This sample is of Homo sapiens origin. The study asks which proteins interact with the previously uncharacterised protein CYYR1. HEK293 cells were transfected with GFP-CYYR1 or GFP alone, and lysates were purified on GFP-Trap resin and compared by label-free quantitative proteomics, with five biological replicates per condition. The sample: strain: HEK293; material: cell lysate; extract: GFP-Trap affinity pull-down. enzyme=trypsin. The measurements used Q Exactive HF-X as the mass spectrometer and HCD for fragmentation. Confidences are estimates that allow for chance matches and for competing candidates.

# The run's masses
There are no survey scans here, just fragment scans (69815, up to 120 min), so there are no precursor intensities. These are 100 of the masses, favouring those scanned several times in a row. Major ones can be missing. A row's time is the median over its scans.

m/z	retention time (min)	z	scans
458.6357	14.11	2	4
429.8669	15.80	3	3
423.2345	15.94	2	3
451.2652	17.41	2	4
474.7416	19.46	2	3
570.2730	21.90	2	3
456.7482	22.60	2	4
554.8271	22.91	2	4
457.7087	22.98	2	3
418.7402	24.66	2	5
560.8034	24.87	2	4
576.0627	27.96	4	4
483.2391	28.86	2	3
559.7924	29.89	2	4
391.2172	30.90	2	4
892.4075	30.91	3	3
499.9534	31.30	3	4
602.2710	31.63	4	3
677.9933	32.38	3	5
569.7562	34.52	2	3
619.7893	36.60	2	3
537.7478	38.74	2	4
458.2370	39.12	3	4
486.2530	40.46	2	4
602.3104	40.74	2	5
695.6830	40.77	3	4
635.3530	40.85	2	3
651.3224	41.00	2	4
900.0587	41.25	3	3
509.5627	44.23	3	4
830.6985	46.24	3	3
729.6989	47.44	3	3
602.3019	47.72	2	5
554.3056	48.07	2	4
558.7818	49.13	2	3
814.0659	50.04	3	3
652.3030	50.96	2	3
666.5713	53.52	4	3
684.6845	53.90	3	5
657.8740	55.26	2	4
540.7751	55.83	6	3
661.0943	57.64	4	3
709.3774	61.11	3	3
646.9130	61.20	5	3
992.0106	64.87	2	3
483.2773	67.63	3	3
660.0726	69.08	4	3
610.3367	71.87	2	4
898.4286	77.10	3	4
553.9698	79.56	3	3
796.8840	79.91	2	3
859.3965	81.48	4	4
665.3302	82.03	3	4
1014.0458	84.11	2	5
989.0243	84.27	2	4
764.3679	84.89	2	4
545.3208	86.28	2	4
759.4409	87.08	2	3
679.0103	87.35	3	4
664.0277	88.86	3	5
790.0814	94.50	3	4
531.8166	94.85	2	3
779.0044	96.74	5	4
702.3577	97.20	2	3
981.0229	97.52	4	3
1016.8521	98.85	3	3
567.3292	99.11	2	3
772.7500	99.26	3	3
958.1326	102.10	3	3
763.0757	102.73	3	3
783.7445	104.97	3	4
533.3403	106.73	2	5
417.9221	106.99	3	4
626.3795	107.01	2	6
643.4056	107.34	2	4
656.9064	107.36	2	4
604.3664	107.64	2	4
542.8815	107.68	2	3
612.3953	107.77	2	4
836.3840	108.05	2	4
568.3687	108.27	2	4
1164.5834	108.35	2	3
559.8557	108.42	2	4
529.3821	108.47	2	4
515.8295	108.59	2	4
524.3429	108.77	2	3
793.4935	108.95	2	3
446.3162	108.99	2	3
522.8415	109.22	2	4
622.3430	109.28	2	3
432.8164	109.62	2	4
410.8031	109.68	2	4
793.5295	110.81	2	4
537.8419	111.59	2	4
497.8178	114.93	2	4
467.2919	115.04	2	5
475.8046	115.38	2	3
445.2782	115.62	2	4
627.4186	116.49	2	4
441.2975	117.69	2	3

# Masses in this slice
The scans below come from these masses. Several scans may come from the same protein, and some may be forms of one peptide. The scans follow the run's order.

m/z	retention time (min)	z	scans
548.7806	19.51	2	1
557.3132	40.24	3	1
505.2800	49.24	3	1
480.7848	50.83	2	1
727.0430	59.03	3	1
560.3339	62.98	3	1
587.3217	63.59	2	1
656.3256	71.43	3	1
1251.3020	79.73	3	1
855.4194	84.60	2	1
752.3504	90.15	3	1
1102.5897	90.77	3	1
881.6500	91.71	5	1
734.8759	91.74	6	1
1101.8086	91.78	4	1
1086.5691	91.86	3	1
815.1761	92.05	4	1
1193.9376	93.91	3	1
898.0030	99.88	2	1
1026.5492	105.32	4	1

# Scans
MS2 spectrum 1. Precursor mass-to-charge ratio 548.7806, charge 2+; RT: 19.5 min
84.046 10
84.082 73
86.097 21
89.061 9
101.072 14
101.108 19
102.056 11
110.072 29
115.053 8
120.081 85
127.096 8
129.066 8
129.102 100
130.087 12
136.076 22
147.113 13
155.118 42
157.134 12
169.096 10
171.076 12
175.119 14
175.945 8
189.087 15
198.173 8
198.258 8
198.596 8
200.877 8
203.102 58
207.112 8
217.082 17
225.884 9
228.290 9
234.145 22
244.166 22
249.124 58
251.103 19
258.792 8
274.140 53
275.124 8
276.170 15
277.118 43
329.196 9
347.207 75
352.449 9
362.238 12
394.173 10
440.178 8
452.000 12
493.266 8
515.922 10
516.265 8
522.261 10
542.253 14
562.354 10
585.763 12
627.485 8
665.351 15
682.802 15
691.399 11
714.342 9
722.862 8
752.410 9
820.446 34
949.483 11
Identified fragments:
84.046  imm E-H2O
84.082  imm K-NH3
101.108  imm K
102.056  imm E
120.081  imm F
129.102  y1-H2O
130.087  y1-NH3
147.113  y1
234.145  y2
249.124  a2
277.118  b2
362.238  y3
562.354  y5
691.399  y6
820.446  y7
949.483  y8
Peptide call: FEEETVKSK - very high, 99%
From: Eukaryotic translation initiation factor 5B (EIF5B, O60841)

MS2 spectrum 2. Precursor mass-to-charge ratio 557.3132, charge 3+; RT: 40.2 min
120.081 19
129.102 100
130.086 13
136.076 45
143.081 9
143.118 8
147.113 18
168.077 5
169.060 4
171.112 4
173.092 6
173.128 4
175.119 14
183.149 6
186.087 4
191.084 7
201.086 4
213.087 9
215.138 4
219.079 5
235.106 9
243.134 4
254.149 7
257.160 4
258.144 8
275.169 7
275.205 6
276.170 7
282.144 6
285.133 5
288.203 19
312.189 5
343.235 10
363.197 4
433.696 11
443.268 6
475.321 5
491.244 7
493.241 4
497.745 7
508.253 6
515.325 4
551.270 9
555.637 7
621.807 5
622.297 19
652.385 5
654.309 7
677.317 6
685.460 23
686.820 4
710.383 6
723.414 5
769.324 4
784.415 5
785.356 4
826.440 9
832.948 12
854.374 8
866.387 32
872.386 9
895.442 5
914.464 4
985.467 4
Identified fragments:
129.102  y1-H2O
130.086  y1-NH3
136.076  imm Y
147.113  y1
275.205  y2
312.189  int PIT
343.235  y6²⁺
475.321  y4
493.241  b8²⁺
508.253  b4
622.297  b5
685.460  y6
785.356  b6
854.374  b7-H2O
872.386  b7
985.467  b8
Peptide call: RSTYNYSLPITVKK - very high, 99%
From: General transcription factor 3C polypeptide 5 (GTF3C5, Q9Y5Q8)

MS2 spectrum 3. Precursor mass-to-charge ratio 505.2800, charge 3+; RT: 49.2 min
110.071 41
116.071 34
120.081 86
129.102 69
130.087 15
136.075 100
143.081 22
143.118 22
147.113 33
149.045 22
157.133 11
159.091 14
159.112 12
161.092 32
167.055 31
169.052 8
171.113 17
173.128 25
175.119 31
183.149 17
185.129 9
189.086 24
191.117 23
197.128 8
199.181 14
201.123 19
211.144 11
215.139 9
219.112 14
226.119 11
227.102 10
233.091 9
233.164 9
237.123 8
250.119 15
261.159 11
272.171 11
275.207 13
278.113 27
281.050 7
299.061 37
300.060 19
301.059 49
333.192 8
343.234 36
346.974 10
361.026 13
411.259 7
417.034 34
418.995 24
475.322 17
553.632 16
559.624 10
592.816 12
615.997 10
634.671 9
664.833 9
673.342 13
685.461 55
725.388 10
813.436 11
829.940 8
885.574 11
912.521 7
Compared with scan 2, this peptide measures about 156.10 Da lighter. Shared peaks include scan 2's y1, y2, y4, y6 and y6²⁺.
Identified fragments:
129.102  y1-H2O
130.087  y1-NH3
136.075  imm Y
147.113  y1
161.092  a2
189.086  b2
275.207  y2
343.234  y6²⁺
411.259  int SLPI
475.322  y4
685.461  y6
885.574  y8
Peptide call: STYNYSLPITVKK - very high, 99%
From: General transcription factor 3C polypeptide 5 (GTF3C5, Q9Y5Q8)

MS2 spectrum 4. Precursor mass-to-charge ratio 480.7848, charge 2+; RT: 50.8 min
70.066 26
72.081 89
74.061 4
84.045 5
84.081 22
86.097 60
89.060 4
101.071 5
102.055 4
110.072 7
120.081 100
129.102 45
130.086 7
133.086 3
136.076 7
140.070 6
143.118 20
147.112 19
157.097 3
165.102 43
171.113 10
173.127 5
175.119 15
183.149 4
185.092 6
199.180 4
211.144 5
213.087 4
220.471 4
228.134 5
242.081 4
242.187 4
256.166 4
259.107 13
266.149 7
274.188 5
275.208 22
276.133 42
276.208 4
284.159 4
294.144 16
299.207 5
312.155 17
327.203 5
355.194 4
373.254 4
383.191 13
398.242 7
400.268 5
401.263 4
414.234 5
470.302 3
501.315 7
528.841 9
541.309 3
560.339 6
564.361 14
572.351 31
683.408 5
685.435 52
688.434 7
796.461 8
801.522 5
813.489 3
Identified fragments:
72.081  imm V
84.045  imm Q-NH3
86.097  imm L/I
101.071  imm Q
120.081  imm F
175.119  y1
228.134  int QV
259.107  b2-NH3
274.188  y2
276.133  b2
327.203  int QVV
373.254  y3
398.242  int AQVV
501.315  y4
572.351  y5
685.435  y6
796.461  y7-NH3
813.489  y7
Peptide call: FQIAQVVR - very high, 99%
From: 7-methylguanosine phosphate-specific 5'-nucleotidase (NT5C3B, Q969T7)

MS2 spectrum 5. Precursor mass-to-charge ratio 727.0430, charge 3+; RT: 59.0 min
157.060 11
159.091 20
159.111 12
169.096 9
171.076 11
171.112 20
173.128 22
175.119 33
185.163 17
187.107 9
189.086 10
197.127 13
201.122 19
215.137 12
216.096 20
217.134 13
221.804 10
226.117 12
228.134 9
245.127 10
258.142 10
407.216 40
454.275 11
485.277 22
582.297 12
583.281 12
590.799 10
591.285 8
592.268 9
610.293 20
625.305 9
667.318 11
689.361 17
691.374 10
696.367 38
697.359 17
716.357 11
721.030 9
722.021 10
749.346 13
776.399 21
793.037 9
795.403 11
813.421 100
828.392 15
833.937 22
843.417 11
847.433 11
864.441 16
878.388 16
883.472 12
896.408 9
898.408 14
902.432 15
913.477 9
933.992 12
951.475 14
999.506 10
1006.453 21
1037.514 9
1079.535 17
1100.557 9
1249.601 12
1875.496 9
Identified fragments:
159.111  y3²⁺
187.107  y2-NH3
407.216  y7²⁺
454.275  y4
582.297  b11-NH3²⁺
583.281  b5
590.799  b11²⁺
610.293  int PFDHL
625.305  b12-H2O²⁺
667.318  int PFDHLG
696.367  b6
716.357  y6
721.030  prec-H2O³⁺
776.399  b7-NH3
795.403  y7-H2O
813.421  y7
847.433  b8-NH3
864.441  b8
951.475  b9
999.506  y9
1079.535  b10
1100.557  y10
1249.601  b12-H2O
Peptide call: (pyro)-QEVSRIPASQTSVPFDHLGK - high, 90%
From: Casein kinase I isoform epsilon (CSNK1E, P49674)

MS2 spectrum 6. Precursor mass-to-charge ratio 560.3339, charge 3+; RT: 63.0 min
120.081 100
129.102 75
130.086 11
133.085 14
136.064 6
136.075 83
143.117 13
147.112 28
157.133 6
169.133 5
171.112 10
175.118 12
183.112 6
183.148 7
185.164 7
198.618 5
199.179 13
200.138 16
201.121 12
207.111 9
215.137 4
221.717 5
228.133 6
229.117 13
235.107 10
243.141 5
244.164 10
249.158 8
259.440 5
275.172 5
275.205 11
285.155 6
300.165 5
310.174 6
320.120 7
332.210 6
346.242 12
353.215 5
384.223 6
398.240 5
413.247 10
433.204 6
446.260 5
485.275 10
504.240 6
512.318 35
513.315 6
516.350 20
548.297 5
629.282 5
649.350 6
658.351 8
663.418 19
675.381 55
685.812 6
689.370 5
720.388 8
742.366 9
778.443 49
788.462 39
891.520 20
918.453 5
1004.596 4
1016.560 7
Identified fragments:
120.081  imm F
129.102  y1-H2O
130.086  y1-NH3
136.075  imm Y
143.117  int GL-CO
147.112  y1
171.112  int GL
198.618  b4-NH3²⁺
200.138  int AK
201.121  int ID-CO
228.133  int NL
229.117  int ID
275.205  y2
285.155  int GNL
300.165  b3
320.120  int DFG
332.210  y6²⁺
346.242  y3
384.223  int GNLV
413.247  b4
433.204  int IDFG
446.260  y8²⁺
512.318  b5
516.350  y5
658.351  b6-NH3
663.418  y6
675.381  b6
778.443  y7
788.462  b7
891.520  y8
1004.596  y9
1016.560  b9
Peptide call: KGNLVYIIDFGLAKK - very high, 99%
From: Casein kinase I isoform epsilon (CSNK1E, P49674) (or a close relative)

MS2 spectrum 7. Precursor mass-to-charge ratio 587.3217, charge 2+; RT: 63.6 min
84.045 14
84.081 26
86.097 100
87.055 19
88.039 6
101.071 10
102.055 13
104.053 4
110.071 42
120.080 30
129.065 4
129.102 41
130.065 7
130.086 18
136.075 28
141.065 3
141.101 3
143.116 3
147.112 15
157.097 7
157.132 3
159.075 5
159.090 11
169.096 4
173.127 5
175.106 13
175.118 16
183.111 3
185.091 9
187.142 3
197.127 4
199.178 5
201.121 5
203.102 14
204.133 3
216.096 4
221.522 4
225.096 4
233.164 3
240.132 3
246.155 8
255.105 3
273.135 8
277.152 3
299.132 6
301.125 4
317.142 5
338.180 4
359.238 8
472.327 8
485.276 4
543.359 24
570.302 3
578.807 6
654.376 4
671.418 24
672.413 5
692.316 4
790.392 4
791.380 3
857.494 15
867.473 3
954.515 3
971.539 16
Identified fragments:
84.045  imm Q-NH3
86.097  imm L/I
87.055  imm N
101.071  imm Q
159.090  imm W
175.106  a2
175.118  y1
185.091  b2-H2O
203.102  b2
216.096  int TN
246.155  y2
273.135  int NW-CO
299.132  b3-H2O
301.125  int NW
317.142  b3
359.238  y3
472.327  y4
543.359  y5
578.807  prec-NH3²⁺
671.418  y6
857.494  y7
954.515  y8-NH3
971.539  y8
Peptide call: TTNWQALLAR - very high, 99%
From: Serine/threonine-protein kinase N3 (PKN3, Q6P5Z2)

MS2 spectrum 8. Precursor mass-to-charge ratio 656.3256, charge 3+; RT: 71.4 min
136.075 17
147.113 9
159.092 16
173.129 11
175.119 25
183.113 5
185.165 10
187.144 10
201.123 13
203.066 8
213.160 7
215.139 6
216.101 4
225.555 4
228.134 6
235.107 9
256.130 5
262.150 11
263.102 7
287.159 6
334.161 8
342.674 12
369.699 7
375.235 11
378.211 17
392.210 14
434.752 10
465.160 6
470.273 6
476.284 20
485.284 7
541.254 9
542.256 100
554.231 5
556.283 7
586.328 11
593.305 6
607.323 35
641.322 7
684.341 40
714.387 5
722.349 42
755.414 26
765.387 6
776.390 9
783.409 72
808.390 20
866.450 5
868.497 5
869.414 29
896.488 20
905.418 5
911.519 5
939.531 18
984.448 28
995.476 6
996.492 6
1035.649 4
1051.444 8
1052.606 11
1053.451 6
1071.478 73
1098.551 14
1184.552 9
Identified fragments:
173.129  int IS-CO
175.119  y1
183.113  int IS-H2O
185.165  int VI-CO
187.144  int TL-CO
201.123  int IS
203.066  int SD
213.160  int VI
215.139  int TL
228.134  int QV
235.107  int DF-CO
262.150  y2
263.102  int DF
334.161  b7-NH3²⁺
342.674  b7²⁺
375.235  y3
392.210  b8²⁺
465.160  int SDFD
476.284  y4
556.283  b6
607.323  y5
684.341  b7
722.349  y6
755.414  a8
783.409  b8
868.497  a9
869.414  y7
896.488  b9
984.448  y8
1053.451  y9-H2O
1071.478  y9
1098.551  b11
1184.552  y10
Peptide call: GGGDRLQVISDFDMTLSR - very high, 99%
From: 7-methylguanosine phosphate-specific 5'-nucleotidase (NT5C3B, Q969T7)

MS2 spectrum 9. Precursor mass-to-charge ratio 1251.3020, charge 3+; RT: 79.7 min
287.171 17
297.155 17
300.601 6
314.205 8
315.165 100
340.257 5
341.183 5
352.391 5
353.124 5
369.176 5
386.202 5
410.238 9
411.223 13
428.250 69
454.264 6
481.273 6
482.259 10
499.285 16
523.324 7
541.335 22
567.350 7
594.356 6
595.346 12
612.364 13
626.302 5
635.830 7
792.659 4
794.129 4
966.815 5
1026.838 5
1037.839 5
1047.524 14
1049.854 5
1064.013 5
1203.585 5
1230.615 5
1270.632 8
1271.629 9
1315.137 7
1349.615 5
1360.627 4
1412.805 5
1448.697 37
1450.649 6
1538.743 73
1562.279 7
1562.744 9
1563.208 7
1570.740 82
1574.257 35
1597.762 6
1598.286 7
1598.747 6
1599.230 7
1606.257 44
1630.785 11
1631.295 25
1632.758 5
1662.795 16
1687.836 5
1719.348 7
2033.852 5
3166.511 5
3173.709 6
Identified fragments:
287.171  a3
297.155  b3-H2O
314.205  int SLL
315.165  b3
340.257  int LLI
410.238  b4-H2O
411.223  b4-NH3
428.250  b4
523.324  b5-H2O
541.335  b5
594.356  b6-H2O
595.346  b6-NH3
612.364  b6
635.830  y10²⁺
1064.013  y18²⁺
1270.632  y10
1271.629  y10+i
1448.697  y26²⁺
1538.743  y28-CH4SO²⁺
1562.279  y28-NH3²⁺
1570.740  y28²⁺
1597.762  y29-NH3²⁺
1606.257  y29²⁺
1662.795  y30²⁺
1719.348  y31²⁺
Peptide call: NSLLIAPM(ox)PTASTAQILGNNESIEPYTSNIYTRR - low, 60%; something unlisted - low, 40%
From: Ribonucleoside-diphosphate reductase large subunit (RRM1, P23921), if the peptide is right

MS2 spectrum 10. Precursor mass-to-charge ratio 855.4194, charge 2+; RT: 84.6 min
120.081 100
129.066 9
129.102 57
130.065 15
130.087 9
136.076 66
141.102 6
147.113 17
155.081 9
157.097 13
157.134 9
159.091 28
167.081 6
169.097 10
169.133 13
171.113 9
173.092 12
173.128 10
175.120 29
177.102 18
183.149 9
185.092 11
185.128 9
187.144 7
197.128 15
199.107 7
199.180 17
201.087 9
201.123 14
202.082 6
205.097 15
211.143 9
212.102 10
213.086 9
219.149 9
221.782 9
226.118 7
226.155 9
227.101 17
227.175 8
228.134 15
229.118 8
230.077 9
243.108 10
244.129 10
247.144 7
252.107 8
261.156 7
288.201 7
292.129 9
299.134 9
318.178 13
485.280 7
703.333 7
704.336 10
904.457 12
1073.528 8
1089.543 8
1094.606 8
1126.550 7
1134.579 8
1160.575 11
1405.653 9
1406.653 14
Identified fragments: none
Peptide call: unknown

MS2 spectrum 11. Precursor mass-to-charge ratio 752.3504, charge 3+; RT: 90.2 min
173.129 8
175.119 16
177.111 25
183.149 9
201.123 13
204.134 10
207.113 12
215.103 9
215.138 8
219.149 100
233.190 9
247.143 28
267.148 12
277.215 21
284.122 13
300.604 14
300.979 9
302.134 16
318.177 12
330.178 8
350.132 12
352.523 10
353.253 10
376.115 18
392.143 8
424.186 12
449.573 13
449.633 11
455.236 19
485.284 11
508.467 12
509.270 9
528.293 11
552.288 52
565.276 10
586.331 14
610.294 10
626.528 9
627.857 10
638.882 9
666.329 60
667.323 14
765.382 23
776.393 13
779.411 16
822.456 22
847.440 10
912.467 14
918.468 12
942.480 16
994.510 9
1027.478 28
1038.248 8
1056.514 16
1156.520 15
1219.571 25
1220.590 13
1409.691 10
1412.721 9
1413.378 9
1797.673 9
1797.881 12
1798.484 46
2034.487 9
Identified fragments:
204.134  y2
219.149  a2
247.143  b2
284.122  int SDV-H2O
302.134  int SDV
318.177  y3
350.132  int FSD
376.115  int MED
455.236  y4
552.288  y5
610.294  y10²⁺
666.329  y6
779.411  y7
942.480  y8
1056.514  y9
1219.571  y10
Peptide call: VFSDVMEDLYNYINPHNGK - very high, 99%
From: Ribonucleoside-diphosphate reductase large subunit (RRM1, P23921)

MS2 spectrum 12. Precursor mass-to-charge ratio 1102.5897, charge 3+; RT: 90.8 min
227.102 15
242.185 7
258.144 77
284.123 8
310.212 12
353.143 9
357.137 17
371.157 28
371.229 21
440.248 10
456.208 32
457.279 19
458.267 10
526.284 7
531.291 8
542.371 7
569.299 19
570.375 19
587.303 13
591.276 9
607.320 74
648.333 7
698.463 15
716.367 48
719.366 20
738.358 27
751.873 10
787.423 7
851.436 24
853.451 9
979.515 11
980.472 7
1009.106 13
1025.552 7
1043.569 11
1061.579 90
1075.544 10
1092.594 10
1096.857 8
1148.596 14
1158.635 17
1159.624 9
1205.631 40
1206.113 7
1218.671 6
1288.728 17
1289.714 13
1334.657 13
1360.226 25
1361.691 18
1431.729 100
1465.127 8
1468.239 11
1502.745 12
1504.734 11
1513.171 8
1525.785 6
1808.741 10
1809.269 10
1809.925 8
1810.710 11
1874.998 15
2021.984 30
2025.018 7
Identified fragments:
227.102  int EP
242.185  int LK
258.144  b3
284.123  int PEG
310.212  int PVL
371.157  int PEGS
371.229  b4
440.248  b5-H2O
457.279  int PVLF
458.267  b5
531.291  y9²⁺
569.299  b6-H2O
587.303  b6
591.276  int PSTAYA
607.320  y5
716.367  y13²⁺
738.358  y6
751.873  y14²⁺
851.436  y7
1025.552  b10-H2O
1043.569  b10
1061.579  y9
1075.544  y20²⁺
1148.596  y10
1205.631  y11
1334.657  y12
1360.226  y25²⁺
1431.729  y13
1468.239  y27²⁺
1502.745  y14
1874.998  b18
2021.984  y19
Peptide call: SAVLSEPVLFLKPSTAYAPEGSPILMPAYTR - very high, 99%
From: Oxaloacetate tautomerase FAHD1, mitochondrial (FAHD1, Q6P587)

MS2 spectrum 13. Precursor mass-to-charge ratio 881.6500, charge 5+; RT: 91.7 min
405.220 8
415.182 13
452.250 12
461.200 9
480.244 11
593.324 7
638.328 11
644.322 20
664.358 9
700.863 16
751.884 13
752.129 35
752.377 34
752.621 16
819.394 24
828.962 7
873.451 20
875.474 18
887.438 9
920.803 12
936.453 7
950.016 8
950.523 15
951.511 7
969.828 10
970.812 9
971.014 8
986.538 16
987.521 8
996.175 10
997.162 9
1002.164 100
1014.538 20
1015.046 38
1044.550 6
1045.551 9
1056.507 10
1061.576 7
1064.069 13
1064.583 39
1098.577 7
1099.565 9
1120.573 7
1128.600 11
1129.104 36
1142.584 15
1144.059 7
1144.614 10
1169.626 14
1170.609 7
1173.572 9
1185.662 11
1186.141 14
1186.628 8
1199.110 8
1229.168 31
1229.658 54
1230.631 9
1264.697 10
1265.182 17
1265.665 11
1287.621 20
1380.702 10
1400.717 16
Identified fragments:
415.182  b4
461.200  int PFTD
644.322  b13²⁺
664.358  y5
700.863  b14²⁺
819.394  b8
873.451  b17²⁺
920.803  y23³⁺
969.828  y24³⁺
1002.164  y25³⁺
1056.507  b11-H2O
1142.584  y19²⁺
1173.572  b12
1199.110  y20²⁺
1287.621  b13
1380.702  y23²⁺
1400.717  b14
Peptide call: DGIEPGHIPGTVNIPFTDFLSQEGLEKSPEEIRHLFQEK - high, 90%
From: 3-mercaptopyruvate sulfurtransferase (MPST, P25325)

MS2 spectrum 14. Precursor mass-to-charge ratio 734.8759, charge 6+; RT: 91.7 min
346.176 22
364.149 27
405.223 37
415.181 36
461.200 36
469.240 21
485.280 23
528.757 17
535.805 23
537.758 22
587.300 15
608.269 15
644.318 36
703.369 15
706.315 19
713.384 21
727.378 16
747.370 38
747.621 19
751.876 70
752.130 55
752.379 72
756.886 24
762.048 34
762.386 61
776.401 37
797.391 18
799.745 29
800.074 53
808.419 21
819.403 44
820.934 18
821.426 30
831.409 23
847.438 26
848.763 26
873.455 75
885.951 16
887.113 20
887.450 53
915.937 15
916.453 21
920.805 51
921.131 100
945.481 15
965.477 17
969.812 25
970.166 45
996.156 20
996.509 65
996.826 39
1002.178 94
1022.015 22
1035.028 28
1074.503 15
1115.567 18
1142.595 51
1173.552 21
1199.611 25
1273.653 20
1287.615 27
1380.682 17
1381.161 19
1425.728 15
The same neutral mass as scan 13, in a different charge state and at about the same time. Recurring here: scan 13's b13, b13²⁺, b17²⁺, y19²⁺, y23²⁺, y23³⁺, y24³⁺ and y25³⁺.
Identified fragments:
346.176  int PFT
364.149  int FTD
405.223  int PGHI
415.181  b4
461.200  int PFTD
469.240  int PGTVN
528.757  b11-H2O²⁺
535.805  y8²⁺
537.758  b11²⁺
587.300  b12²⁺
608.269  int PFTDF
644.318  b13²⁺
706.315  b7
713.384  y11²⁺
756.886  y12²⁺
762.048  y19³⁺
762.386  int PEEIRH
799.745  y20³⁺
800.074  y20³⁺+i
819.403  b8
820.934  y13²⁺
848.763  y21³⁺
873.455  b17²⁺
887.113  y22³⁺
887.450  y22³⁺+i
916.453  b9
920.805  y23³⁺
969.812  y24³⁺
1002.178  y25³⁺
1035.028  y17²⁺
1074.503  b11
1142.595  y19²⁺
1287.615  b13
1380.682  y23²⁺
1425.728  y11
Peptide call: DGIEPGHIPGTVNIPFTDFLSQEGLEKSPEEIRHLFQEK - very high, 99%
From: 3-mercaptopyruvate sulfurtransferase (MPST, P25325)

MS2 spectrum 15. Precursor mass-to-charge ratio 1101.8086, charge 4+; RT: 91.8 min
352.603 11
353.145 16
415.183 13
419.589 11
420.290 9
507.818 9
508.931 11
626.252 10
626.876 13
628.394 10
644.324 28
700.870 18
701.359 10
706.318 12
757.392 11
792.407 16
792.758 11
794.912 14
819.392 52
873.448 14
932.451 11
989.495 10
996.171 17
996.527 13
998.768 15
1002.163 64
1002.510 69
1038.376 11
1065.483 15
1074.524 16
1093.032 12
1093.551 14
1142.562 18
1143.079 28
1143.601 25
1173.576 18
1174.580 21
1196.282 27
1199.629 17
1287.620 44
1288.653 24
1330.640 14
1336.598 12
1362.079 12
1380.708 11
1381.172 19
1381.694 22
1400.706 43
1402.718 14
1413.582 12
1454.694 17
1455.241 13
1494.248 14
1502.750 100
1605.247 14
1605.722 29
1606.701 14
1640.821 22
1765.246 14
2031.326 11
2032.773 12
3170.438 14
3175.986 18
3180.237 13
Same neutral mass as scan 14, in a different charge state and at about the same time. The peaks in common include that scan's b7, b8, b11, b13, b13²⁺, b17²⁺, y23²⁺ and y25³⁺.
Identified fragments:
415.183  b4
644.324  b13²⁺
700.870  b14²⁺
706.318  b7
819.392  b8
873.448  b17²⁺
1002.163  y25³⁺
1074.524  b11
1142.562  y19²⁺
1173.576  b12
1174.580  b12+i
1287.620  b13
1380.708  y23²⁺
1400.706  b14
1494.248  y25-NH3²⁺
1502.750  y25²⁺
Peptide call: DGIEPGHIPGTVNIPFTDFLSQEGLEKSPEEIRHLFQEK - high, 90%
From: 3-mercaptopyruvate sulfurtransferase (MPST, P25325)

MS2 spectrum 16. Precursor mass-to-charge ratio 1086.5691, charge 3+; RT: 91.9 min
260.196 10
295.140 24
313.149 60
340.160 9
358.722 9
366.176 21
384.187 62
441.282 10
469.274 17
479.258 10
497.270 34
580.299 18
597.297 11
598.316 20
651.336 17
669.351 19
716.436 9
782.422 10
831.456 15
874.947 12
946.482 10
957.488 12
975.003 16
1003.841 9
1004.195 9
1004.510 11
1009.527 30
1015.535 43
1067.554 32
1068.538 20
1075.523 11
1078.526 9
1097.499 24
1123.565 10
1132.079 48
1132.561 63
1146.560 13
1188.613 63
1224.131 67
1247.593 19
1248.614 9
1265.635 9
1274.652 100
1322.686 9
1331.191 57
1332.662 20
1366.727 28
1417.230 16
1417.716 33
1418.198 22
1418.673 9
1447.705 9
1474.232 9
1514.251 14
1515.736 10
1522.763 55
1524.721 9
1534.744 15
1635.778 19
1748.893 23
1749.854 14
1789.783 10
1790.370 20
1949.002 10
Identified fragments:
260.196  y2
295.140  int PNT-H2O
313.149  int PNT
358.722  y7²⁺
384.187  int PNTA
497.270  int PNTAL
597.297  b6
598.316  int PNTALT
716.436  y7
831.456  y8
874.947  y17²⁺
946.482  y9
975.003  y19²⁺
1067.554  y21²⁺
1075.523  y10
1123.565  y22-NH3²⁺
1132.079  y22²⁺
1146.560  y11
1188.613  y23²⁺
1224.131  y24²⁺
1247.593  y12
1265.635  y25-H2O²⁺
1274.652  y25²⁺
1322.686  y26-NH3²⁺
1331.191  y26²⁺
1366.727  y27²⁺
1417.230  y28²⁺
1447.705  y14
1474.232  y29²⁺
1514.251  y30-NH3²⁺
1522.763  y30²⁺
1534.744  y15
1635.778  y16
1748.893  y17
1949.002  y19
Peptide call: NVPNTALTALENASILTSSLTAEDDRGGSVIK - very high, 99%
From: Serine/threonine-protein kinase Nek3 (NEK3, P51956)

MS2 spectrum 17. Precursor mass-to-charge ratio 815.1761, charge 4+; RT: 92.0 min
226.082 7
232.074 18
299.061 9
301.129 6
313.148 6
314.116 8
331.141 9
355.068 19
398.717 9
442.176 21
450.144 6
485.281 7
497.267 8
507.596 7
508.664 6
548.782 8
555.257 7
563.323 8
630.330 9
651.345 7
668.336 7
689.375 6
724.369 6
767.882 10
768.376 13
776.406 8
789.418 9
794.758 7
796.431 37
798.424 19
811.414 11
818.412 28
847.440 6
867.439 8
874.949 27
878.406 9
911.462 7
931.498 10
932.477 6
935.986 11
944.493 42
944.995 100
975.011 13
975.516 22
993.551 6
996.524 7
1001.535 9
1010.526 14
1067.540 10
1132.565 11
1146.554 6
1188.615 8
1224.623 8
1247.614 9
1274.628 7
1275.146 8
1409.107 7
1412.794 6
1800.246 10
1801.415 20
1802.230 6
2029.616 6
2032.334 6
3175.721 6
Same neutral mass as scan 16, at another charge and at about the same time. Shared peaks include scan 16's y11, y12, y17²⁺, y19²⁺, y21²⁺, y23²⁺ and y25²⁺.
Identified fragments:
724.369  y14²⁺
767.882  y15²⁺
811.414  b8
818.412  y16²⁺
874.949  y17²⁺
911.462  y27³⁺
931.498  y18²⁺
975.011  y19²⁺
975.516  y19²⁺+i
1001.535  y20-H2O²⁺
1010.526  y20²⁺
1067.540  y21²⁺
1146.554  y11
1188.615  y23²⁺
1247.614  y12
1274.628  y25²⁺
Peptide call: NVPNTALTALENASILTSSLTAEDDRGGSVIK - high, 90%
From: Serine/threonine-protein kinase Nek3 (NEK3, P51956)

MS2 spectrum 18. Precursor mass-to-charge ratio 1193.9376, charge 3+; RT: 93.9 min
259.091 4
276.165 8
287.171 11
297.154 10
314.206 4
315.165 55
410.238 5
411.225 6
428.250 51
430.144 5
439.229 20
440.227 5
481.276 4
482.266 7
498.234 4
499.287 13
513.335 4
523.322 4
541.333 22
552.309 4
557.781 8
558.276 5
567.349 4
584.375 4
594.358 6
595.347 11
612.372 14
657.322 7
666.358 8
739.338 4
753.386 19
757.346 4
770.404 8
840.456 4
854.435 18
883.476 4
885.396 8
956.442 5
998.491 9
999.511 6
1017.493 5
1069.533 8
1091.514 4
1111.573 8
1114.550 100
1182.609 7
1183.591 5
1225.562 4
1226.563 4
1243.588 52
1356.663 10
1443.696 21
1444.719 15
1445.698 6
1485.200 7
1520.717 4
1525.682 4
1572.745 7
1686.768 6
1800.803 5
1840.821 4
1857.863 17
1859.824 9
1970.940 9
Identified fragments:
276.165  y2
287.171  a3
297.154  b3-H2O
314.206  int SLL
315.165  b3
410.238  b4-H2O
411.225  b4-NH3
428.250  b4
439.229  y3
498.234  int PMPTA
513.335  a5
523.322  b5-H2O
541.333  b5
552.309  y4
557.781  y9²⁺
584.375  a6
594.358  b6-H2O
595.347  b6-NH3
612.372  b6
666.358  y5
753.386  y6
840.456  b8
854.435  y7
1017.493  y8
1114.550  y9
1183.591  y21-H2O²⁺
1225.562  y10-H2O
1226.563  y10-NH3
1243.588  y10
1356.663  y11
1443.696  y12
1572.745  y13
1686.768  y14
1840.821  y16-NH3
1857.863  y16
1970.940  y17
Peptide call: NSLLIAPMPTASTAQILGNNESIEPYTSNIYTR - very high, 99%
From: Ribonucleoside-diphosphate reductase large subunit (RRM1, P23921)

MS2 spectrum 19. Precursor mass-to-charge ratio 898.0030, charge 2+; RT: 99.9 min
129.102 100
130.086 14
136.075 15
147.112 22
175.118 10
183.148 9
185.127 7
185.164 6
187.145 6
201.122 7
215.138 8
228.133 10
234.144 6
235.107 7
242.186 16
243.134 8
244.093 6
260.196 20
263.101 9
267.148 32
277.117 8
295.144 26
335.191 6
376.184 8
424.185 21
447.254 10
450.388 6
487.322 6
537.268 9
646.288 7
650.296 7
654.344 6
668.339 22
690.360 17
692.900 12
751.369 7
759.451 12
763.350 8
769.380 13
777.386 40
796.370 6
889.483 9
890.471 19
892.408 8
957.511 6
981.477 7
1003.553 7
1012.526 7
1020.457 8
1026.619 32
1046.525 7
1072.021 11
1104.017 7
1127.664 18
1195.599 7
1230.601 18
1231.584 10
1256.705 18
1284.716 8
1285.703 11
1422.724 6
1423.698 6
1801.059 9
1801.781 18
Identified fragments:
129.102  y1-H2O
130.086  y1-NH3
147.112  y1
242.186  y2-H2O
260.196  y2
487.322  y4
654.344  int PDTLLN
668.339  b5
692.900  y12²⁺
751.369  b6-H2O
769.380  b6
889.483  prec-NH3²⁺
1026.619  y9
1127.664  y10
1195.599  b10
1256.705  y11
1422.724  b12
Peptide call: (pyro)-QWLKETPDTLLNILK - very high, 99%
From: Serine/threonine-protein kinase Nek3 (NEK3, P51956)
Probably co-isolated: FFELIQGTEIDIFSYKPTLLTSK (3+), giving y2 234.144, b2 295.144, y3 335.191, b3 424.185, b4 537.268, y11 1284.716

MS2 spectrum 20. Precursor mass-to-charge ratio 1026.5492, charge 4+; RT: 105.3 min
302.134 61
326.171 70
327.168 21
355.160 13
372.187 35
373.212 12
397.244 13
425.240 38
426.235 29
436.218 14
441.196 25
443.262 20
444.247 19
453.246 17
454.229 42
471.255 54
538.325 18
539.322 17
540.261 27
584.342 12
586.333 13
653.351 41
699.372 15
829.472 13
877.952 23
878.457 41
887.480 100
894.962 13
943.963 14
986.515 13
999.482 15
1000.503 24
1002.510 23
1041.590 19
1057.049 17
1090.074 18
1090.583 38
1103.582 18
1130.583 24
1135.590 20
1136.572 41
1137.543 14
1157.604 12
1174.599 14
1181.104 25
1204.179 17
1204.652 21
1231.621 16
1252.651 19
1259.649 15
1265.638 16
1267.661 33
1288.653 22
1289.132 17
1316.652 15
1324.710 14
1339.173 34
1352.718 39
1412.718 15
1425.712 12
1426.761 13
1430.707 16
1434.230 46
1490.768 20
Identified fragments:
326.171  int IDP
355.160  b4-NH3
372.187  b4
425.240  int VIDP
441.196  int DPLD
443.262  a5
444.247  y8²⁺
453.246  b5-H2O
454.229  b5-NH3
471.255  b5
538.325  int PLDVI
584.342  b6
699.372  b7
887.480  y8
1002.510  y9
1103.582  y20²⁺
1135.590  y31³⁺
1267.661  y23²⁺
1316.652  y12
1352.718  y25²⁺
1412.718  y13-H2O
1425.712  y26-NH3²⁺
1430.707  y13
1434.230  y26²⁺
1490.768  y27²⁺
Peptide call: SLGNVIDPLDVIYGISLQGLHNQLLNSNLDPSEVEKAK - high, 90%
From: Valine--tRNA ligase (VARS1, P26640)

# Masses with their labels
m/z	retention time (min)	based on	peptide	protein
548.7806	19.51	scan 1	FEEETVKSK	EIF5B
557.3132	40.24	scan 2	RSTYNYSLPITVKK	GTF3C5
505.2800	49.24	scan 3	STYNYSLPITVKK	GTF3C5
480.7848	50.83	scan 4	FQIAQVVR	NT5C3B
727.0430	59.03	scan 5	(pyro)-QEVSRIPASQTSVPFDHLGK	CSNK1E
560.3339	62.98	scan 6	KGNLVYIIDFGLAKK	CSNK1E (or a close relative)
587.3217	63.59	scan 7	TTNWQALLAR	PKN3
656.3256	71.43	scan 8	GGGDRLQVISDFDMTLSR	NT5C3B
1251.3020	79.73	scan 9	NSLLIAPM(ox)PTASTAQILGNNESIEPYTSNIYTRR (uncertain)	RRM1, if the peptide is right
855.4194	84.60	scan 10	unassigned	-
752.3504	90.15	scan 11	VFSDVMEDLYNYINPHNGK	RRM1
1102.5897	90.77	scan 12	SAVLSEPVLFLKPSTAYAPEGSPILMPAYTR	FAHD1
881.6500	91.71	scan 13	DGIEPGHIPGTVNIPFTDFLSQEGLEKSPEEIRHLFQEK	MPST
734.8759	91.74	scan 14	DGIEPGHIPGTVNIPFTDFLSQEGLEKSPEEIRHLFQEK	MPST
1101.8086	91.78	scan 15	DGIEPGHIPGTVNIPFTDFLSQEGLEKSPEEIRHLFQEK	MPST
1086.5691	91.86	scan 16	NVPNTALTALENASILTSSLTAEDDRGGSVIK	NEK3
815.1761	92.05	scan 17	NVPNTALTALENASILTSSLTAEDDRGGSVIK	NEK3
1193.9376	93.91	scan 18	NSLLIAPMPTASTAQILGNNESIEPYTSNIYTR	RRM1
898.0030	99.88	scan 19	(pyro)-QWLKETPDTLLNILK	NEK3
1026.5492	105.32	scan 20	SLGNVIDPLDVIYGISLQGLHNQLLNSNLDPSEVEKAK	VARS1

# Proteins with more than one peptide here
- Scans 2 and 3: 2 peptides of General transcription factor 3C polypeptide 5 (GTF3C5, Q9Y5Q8). These scans cover residues 342-355 of its 519 residues.
- Scans 4 and 8: 2 peptides of 7-methylguanosine phosphate-specific 5'-nucleotidase (NT5C3B, Q969T7). These scans cover residues 31-48 and 121-128 of its 300 residues.
- Scans 5 and 6: 2 peptides of Casein kinase I isoform epsilon (CSNK1E, P49674). These scans cover residues 141-155 and 397-416 of its 416 residues. 1 of the peptides could also come from a close relative.
- Scans 11 and 18: 2 peptides of Ribonucleoside-diphosphate reductase large subunit (RRM1, P23921). These scans cover residues 93-111 and 595-627 of its 792 residues. Scan 9 may belong here too.
- Scans 16, 17 and 19: 2 peptides of Serine/threonine-protein kinase Nek3 (NEK3, P51956). These scans cover residues 366-397 and 406-420 of its 506 residues.